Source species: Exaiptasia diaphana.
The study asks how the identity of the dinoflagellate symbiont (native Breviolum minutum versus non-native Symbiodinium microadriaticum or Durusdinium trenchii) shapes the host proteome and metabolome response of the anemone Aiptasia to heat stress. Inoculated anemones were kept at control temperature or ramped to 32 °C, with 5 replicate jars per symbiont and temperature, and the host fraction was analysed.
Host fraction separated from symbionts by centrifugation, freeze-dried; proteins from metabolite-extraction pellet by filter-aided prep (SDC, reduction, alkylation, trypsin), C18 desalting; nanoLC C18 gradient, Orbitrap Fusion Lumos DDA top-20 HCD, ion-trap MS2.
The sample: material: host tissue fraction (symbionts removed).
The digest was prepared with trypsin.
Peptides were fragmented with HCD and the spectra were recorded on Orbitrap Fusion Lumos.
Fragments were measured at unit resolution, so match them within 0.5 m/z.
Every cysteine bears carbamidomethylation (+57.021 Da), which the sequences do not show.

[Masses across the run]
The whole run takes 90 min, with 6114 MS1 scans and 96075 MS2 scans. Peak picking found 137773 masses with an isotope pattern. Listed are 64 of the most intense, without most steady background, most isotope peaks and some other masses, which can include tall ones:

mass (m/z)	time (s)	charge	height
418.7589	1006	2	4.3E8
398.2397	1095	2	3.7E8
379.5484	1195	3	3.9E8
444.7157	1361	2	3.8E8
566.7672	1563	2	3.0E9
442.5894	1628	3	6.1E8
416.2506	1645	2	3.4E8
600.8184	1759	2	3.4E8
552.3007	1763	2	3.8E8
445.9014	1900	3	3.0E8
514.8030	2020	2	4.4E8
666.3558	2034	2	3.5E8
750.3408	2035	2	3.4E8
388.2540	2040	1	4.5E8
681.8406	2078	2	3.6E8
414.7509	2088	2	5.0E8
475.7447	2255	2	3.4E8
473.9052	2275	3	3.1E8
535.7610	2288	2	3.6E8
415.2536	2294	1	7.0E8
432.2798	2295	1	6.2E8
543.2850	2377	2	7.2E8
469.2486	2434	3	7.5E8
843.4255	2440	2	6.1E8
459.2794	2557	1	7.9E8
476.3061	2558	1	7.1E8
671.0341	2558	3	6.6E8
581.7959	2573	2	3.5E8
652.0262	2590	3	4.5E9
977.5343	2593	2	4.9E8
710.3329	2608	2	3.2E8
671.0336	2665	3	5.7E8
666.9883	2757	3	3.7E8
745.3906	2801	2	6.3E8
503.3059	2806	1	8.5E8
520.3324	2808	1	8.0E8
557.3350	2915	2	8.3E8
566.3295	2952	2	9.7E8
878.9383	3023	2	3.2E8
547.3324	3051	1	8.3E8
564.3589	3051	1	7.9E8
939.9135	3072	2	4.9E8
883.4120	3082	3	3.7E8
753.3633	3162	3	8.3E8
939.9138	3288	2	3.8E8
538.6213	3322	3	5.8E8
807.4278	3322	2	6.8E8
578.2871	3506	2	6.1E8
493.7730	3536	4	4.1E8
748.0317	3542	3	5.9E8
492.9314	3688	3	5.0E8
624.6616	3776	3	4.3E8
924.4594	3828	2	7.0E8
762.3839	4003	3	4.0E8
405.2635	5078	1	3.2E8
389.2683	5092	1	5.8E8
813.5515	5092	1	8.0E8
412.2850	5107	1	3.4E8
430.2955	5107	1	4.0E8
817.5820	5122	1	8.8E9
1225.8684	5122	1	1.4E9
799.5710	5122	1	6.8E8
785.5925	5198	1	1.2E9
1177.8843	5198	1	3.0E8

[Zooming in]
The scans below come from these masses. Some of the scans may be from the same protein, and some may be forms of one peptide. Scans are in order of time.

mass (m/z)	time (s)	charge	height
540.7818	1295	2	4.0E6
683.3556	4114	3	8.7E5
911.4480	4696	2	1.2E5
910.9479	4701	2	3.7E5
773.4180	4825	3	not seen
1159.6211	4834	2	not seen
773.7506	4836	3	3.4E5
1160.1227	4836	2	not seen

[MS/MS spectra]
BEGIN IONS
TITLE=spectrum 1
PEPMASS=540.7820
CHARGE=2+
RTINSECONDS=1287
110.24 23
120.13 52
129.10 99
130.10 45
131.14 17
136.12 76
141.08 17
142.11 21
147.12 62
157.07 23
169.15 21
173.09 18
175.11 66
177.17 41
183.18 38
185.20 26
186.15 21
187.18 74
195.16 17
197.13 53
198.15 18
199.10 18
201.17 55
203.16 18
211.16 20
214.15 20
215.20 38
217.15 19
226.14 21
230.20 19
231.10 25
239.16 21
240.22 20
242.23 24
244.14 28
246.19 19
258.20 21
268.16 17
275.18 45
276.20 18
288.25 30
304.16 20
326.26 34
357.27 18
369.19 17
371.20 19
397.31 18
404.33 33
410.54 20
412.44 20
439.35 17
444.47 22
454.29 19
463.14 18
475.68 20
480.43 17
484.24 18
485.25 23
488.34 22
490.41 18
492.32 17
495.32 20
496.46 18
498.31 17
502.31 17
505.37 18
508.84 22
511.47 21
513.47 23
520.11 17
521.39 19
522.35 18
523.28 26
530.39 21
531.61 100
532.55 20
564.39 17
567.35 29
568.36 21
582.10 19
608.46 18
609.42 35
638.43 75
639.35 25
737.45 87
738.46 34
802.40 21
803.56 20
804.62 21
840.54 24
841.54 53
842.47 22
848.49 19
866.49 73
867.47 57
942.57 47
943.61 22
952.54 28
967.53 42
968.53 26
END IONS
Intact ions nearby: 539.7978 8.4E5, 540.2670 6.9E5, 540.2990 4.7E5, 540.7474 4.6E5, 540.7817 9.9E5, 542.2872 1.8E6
Peptide call: LTEVAYEGAK
Match probability: 99%
Could also be: none found
Peak identities:
- parent-H2O++, 531.61
- y7, 737.45
- Y immonium, 136.12
- y6, 638.43
- a2, 187.18
- y8, 866.49
- y1, 147.12
- b2-H2O, 197.13
- y3, 275.18
- y9, 967.53
- b2, 215.20
- b3-H2O, 326.26
- y7 isotope, 738.46
- y4, 404.33
- y5, 567.35
- y9 isotope, 968.53
- y6 isotope, 639.35
- y3-NH3, 258.20
- y8-H2O, 848.49

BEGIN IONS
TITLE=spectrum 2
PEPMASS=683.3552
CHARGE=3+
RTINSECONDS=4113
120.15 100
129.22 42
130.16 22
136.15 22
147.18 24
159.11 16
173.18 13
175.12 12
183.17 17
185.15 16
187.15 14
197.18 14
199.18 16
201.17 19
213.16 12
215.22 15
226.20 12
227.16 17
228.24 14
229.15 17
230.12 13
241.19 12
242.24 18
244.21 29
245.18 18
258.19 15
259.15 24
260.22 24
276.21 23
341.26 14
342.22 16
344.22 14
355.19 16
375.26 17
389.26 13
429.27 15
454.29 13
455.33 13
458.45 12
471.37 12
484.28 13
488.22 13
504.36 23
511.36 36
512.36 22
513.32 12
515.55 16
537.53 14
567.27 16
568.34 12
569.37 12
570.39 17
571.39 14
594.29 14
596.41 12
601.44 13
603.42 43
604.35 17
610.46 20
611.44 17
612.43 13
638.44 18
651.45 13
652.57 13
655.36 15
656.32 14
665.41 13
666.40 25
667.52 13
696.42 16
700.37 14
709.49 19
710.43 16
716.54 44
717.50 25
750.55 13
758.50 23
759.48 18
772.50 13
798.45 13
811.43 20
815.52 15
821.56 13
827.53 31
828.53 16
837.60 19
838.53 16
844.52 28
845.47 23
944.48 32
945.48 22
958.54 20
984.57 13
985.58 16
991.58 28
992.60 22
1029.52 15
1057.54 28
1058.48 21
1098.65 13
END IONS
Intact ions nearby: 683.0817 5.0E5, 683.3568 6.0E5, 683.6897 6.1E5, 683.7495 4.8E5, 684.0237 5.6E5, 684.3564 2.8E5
Peptide call: VKTADNADELFQIVEDLK
Match probability: 99%
Could also be: none found
Peak identities:
- F immonium, 120.15
- y6, 716.54
- y5, 603.42
- y1-H2O, 129.22
- b9, 944.48
- y7-NH3, 827.53
- y7, 844.52
- y8, 991.58
- b10, 1057.54
- y6 isotope, 717.50
- y1, 147.18
- y2, 260.22
- y4, 504.36
- y8 isotope, 992.60
- b9 isotope, 945.48
- b10 isotope, 1058.48
- b15++, 837.60
- y2-H2O, 242.24
- y5 isotope, 604.35
- y3, 375.26
- y7-NH3 isotope, 828.53
- b5++, 258.19
- b8, 815.52
- b7, 700.37
- b8-NH3, 798.45

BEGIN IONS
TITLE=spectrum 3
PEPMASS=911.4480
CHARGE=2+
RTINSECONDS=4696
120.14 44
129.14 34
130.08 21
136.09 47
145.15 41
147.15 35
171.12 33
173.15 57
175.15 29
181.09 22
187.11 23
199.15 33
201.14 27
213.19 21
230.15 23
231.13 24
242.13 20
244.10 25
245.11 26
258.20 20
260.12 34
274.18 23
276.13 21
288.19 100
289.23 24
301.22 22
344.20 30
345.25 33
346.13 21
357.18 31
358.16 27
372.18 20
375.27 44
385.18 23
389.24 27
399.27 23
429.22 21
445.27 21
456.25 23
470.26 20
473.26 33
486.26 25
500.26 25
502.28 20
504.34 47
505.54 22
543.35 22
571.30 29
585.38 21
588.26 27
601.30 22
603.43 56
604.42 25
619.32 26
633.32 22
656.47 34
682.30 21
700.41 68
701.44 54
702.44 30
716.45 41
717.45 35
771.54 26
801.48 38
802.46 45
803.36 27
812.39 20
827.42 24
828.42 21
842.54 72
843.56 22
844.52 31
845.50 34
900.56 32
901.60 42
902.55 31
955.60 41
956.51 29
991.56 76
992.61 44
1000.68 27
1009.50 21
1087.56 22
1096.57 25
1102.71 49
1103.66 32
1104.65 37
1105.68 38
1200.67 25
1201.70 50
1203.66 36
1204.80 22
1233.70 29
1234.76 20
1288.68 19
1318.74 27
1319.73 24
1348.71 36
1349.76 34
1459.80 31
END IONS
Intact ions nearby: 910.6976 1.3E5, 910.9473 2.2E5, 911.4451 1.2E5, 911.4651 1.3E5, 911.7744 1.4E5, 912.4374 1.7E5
Peptide call: TADNADELFQIVEDLK picked at isotope +1
Match probability: 99%
Could also be: none found
Peak identities:
- b3, 288.19
- y8, 991.56
- b2, 173.15
- y5, 603.43
- y4, 504.34
- y3, 375.27
- F immonium, 120.14
- y8 isotope, 992.61
- a2, 145.15
- y6, 716.45
- b10, 1105.68
- y9, 1104.65
- y11, 1348.71
- y1, 147.15
- y1-H2O, 129.14
- y11 isotope, 1349.76
- a3 or y2, 260.12
- b5, 473.26
- y7, 844.52
- b6-NH3, 571.30
- y10, 1233.70
- b6, 588.26
- y4-H2O, 486.26
- b11-H2O, 1200.67
- y5 isotope, 604.42
- b5-NH3, 456.25
- b4-NH3, 385.18
- b10-H2O, 1087.56
- y5-H2O, 585.38
- a5, 445.27
- y10 isotope, 1234.76
- b8-H2O, 812.39

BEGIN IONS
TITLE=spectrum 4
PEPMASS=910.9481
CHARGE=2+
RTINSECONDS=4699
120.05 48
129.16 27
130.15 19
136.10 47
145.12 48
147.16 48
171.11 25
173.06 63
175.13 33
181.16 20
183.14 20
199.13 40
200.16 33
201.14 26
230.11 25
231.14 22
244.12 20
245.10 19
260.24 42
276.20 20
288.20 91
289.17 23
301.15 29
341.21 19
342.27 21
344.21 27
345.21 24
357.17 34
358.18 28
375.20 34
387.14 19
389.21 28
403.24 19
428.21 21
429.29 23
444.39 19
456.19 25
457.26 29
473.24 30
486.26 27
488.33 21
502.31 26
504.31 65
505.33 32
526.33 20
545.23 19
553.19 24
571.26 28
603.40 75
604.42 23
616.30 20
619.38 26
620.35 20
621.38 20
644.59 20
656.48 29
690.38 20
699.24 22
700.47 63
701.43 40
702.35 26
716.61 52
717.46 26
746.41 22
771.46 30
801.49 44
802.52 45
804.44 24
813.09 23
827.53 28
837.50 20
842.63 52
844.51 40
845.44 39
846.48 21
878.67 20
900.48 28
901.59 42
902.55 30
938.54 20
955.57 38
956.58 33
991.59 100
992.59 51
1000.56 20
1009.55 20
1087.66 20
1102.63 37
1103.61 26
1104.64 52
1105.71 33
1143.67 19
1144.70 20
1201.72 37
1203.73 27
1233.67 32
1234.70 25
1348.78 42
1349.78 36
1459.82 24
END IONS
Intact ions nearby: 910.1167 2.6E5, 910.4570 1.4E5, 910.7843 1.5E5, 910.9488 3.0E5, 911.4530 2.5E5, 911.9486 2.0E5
Relative to scan 2, the neutral mass is about 227.16 Da lighter. The peaks in common include scan 2's y1, y2, y3, y4, y5, y6, y7 and y8. Shifted by that mass: scan 2's b7 to 473.24 (b5 here).
Peptide call: TADNADELFQIVEDLK
Match probability: 99%
Could also be: none found
Peak identities:
- y8, 991.59
- b3, 288.20
- y5, 603.40
- y4, 504.31
- b2, 173.06
- y9, 1104.64
- y6, 716.61
- y8 isotope, 992.59
- a2, 145.12
- y1, 147.16
- F immonium, 120.05
- y2, 260.24
- y11, 1348.78
- y7, 844.51
- y11 isotope, 1349.78
- y3, 375.20
- y9 isotope, 1105.71
- y10, 1233.67
- b5, 473.24
- b6-NH3, 571.26
- y7-NH3, 827.53
- y4-H2O, 486.26
- y1-H2O, 129.16
- y6 isotope, 717.46
- y10 isotope, 1234.70
- b5-NH3, 456.19
- y5 isotope, 604.42
- b7-H2O, 699.24

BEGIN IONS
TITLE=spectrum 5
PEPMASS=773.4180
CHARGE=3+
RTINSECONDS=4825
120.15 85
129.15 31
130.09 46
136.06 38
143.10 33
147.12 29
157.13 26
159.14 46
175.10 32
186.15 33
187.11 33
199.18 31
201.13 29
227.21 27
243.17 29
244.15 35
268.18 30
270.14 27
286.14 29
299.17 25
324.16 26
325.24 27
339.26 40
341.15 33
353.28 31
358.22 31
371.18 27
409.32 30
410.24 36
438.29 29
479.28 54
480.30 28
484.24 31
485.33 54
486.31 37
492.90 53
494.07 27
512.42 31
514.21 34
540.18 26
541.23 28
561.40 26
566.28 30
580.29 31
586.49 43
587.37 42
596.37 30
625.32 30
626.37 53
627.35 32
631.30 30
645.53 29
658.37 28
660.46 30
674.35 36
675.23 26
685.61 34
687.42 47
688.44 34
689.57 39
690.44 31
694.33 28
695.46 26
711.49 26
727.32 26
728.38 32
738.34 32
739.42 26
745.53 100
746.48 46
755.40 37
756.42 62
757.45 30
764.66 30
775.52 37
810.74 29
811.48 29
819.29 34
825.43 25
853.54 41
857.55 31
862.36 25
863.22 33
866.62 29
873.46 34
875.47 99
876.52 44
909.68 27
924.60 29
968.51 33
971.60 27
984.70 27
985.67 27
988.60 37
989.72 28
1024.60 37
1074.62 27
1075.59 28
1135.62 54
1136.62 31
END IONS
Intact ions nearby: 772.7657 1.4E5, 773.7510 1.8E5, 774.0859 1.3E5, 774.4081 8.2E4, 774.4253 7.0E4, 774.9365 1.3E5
Peptide call: ADTATGNILLNVFLTSTTPVNR
Match probability: 99%
Could also be: none found
Peak identities:
- y8, 875.47
- F immonium, 120.15
- y10, 1135.62
- y4, 485.33
- y6, 687.42
- a2, 159.14
- y8 isotope, 876.52
- y5, 586.49
- y9, 988.60
- b2, 187.11
- y1, 175.10
- y10 isotope, 1136.62
- b9, 857.55
- b7, 631.30
- y8++, 438.29
- y4++, 243.17
- y9 isotope, 989.72
- y9-NH3 or y18-H2O++, 971.60
- b3-H2O, 270.14
- b8-NH3, 727.32
- y1-H2O, 157.13

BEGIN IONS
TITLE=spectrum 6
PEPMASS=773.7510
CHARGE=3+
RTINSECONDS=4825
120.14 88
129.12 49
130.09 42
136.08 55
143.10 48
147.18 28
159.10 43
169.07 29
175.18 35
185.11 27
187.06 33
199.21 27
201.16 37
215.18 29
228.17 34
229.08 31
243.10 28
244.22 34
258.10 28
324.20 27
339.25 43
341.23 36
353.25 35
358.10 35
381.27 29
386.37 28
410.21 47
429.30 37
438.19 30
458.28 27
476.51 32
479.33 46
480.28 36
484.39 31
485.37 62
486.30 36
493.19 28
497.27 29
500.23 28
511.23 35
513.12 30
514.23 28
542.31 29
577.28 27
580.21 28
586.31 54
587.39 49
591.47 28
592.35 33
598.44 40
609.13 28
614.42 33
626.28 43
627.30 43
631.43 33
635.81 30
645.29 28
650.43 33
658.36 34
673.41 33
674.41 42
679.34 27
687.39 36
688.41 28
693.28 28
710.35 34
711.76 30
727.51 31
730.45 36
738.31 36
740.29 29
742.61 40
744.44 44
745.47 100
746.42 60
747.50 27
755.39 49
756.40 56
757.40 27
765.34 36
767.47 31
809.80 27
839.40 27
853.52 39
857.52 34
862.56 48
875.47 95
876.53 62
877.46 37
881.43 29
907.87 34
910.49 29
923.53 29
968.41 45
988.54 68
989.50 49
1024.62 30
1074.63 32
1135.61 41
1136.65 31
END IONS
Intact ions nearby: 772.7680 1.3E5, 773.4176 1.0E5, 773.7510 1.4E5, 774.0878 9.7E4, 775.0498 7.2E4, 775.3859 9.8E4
Peptide call: ADTATGNILLNVFLTSTTPVNR picked at isotope +1
Match probability: 99%
Could also be: none found
Peak identities:
- y8, 875.47
- F immonium, 120.14
- y9, 988.54
- y8 isotope, 876.53
- y4, 485.37
- y5, 586.31
- y9 isotope, 989.50
- b8, 744.44
- a2, 159.10
- y10, 1135.61
- y6, 687.39
- y1, 175.18
- b9, 857.52
- b12++, 592.35
- b2, 187.06
- y10 isotope, 1136.65
- parent-H2O+++, 767.47
- y8++, 438.19
- b2-H2O, 169.07
- b9-H2O, 839.40

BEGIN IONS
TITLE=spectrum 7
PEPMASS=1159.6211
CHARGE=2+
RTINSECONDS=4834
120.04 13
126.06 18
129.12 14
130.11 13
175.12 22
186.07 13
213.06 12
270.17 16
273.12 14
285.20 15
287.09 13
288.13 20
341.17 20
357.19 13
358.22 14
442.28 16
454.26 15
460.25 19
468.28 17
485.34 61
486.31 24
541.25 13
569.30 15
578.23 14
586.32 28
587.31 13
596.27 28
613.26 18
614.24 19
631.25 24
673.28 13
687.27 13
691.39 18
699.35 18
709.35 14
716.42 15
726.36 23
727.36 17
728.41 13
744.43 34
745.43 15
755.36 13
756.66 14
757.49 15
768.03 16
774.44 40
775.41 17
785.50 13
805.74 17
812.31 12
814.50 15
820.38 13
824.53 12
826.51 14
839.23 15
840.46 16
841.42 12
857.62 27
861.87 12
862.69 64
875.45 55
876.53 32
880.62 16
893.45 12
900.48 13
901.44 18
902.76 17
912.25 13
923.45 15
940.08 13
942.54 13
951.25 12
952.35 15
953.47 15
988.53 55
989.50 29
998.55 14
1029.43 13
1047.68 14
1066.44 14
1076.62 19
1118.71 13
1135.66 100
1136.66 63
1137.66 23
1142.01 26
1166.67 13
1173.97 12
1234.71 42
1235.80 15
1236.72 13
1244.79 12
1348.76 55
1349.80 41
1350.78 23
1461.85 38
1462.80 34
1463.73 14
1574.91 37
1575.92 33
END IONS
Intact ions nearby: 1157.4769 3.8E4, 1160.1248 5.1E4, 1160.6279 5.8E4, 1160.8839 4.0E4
The same neutral mass as scan 5, in a different charge state and at about the same time. Shared peaks include scan 5's b7, y1, y4, y5, y6, y8, y9 and y10.
Peptide call: ADTATGNILLNVFLTSTTPVNR
Match probability: 99%
Could also be: none found
Peak identities:
- y10, 1135.66
- y10 isotope, 1136.66
- y4, 485.34
- y8, 875.45
- y12, 1348.76
- y9, 988.53
- y11, 1234.71
- y12 isotope, 1349.80
- y7, 774.44
- y13, 1461.85
- y14, 1574.91
- b8, 744.43
- y13 isotope, 1462.80
- y14 isotope, 1575.92
- y8 isotope, 876.53
- y9 isotope, 989.50
- y5, 586.32
- y4 isotope, 486.31
- b7, 631.25
- b8-H2O, 726.36
- y1, 175.12
- b4-H2O, 341.17
- b3, 288.13
- b7-NH3, 614.24
- b5, 460.25
- b7-H2O, 613.26
- y4-NH3, 468.28
- y7 isotope, 775.41
- b5-H2O, 442.28
- b3-H2O, 270.17
- b9-NH3, 840.46
- y5-NH3, 569.30
- a8, 716.42
- y11 isotope, 1235.80
- b8 isotope, 745.43
- a10, 942.54
- y6, 687.27
- b12-NH3, 1166.67
- y5 isotope, 587.31
- F immonium, 120.04

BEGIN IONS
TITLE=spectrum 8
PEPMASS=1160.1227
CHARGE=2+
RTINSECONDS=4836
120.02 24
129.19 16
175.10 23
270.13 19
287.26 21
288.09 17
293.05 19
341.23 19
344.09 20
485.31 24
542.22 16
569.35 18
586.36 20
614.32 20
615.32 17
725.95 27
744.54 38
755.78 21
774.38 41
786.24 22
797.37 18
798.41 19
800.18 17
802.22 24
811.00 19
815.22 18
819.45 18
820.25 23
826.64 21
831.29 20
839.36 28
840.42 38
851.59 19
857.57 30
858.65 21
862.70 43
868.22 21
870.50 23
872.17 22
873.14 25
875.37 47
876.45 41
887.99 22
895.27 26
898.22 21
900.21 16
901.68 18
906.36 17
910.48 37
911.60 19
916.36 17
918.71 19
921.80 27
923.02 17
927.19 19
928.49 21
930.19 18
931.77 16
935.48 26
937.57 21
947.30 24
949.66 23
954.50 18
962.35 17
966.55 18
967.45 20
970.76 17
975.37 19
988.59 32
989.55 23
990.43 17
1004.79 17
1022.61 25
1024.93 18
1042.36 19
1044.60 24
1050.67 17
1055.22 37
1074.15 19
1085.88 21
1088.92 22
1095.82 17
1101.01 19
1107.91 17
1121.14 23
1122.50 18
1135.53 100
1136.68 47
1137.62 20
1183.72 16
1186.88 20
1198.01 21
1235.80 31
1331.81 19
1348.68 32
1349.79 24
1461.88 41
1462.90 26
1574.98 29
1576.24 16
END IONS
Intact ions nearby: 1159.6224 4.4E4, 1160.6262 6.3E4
Peptide call: ADTATGNILLNVFLTSTTPVNR picked at isotope +1
Match probability: 99%
Could also be: none found
Peak identities:
- y10, 1135.53
- y10 isotope, 1136.68
- y8, 875.37
- y7, 774.38
- y13, 1461.88
- b9-NH3, 840.42
- b8, 744.54
- y9, 988.59
- y12, 1348.68
- b9, 857.57
- y14, 1574.98
- b9-H2O, 839.36
- y13 isotope, 1462.90
- y4, 485.31
- y12 isotope, 1349.79
- F immonium, 120.02
- y9 isotope, 989.55
- y1, 175.10
- b9 isotope, 858.65
- b7-NH3, 614.32
- y5, 586.36
- b3-H2O, 270.13
- b4-H2O, 341.23
- y5-NH3, 569.35
- y16++, 901.68
- y17++, 930.19
- b12, 1183.72

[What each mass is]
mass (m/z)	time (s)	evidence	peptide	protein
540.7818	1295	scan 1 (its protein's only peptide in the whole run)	LTEVAYEGAK	MARVEL domain-containing protein (A0A913WUG3) (rests on one peptide)
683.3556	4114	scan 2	VKTADNADELFQIVEDLK	RanBD1 domain-containing protein (A0A913WWI5)
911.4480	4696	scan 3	TADNADELFQIVEDLK picked at isotope +1	RanBD1 domain-containing protein (A0A913WWI5)
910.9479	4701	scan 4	TADNADELFQIVEDLK	RanBD1 domain-containing protein (A0A913WWI5)
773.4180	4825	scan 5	ADTATGNILLNVFLTSTTPVNR	RanBD1 domain-containing protein (A0A913WWI5)
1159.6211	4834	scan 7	ADTATGNILLNVFLTSTTPVNR	RanBD1 domain-containing protein (A0A913WWI5)
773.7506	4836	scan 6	ADTATGNILLNVFLTSTTPVNR picked at isotope +1	RanBD1 domain-containing protein (A0A913WWI5)
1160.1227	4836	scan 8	ADTATGNILLNVFLTSTTPVNR picked at isotope +1	RanBD1 domain-containing protein (A0A913WWI5)

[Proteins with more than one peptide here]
- Scans 2, 3, 4, 5, 6, 7 and 8: 3 peptides of RanBD1 domain-containing protein (A0A913WWI5). These scans cover residues 323-344 and 379-396 of its 398 residues.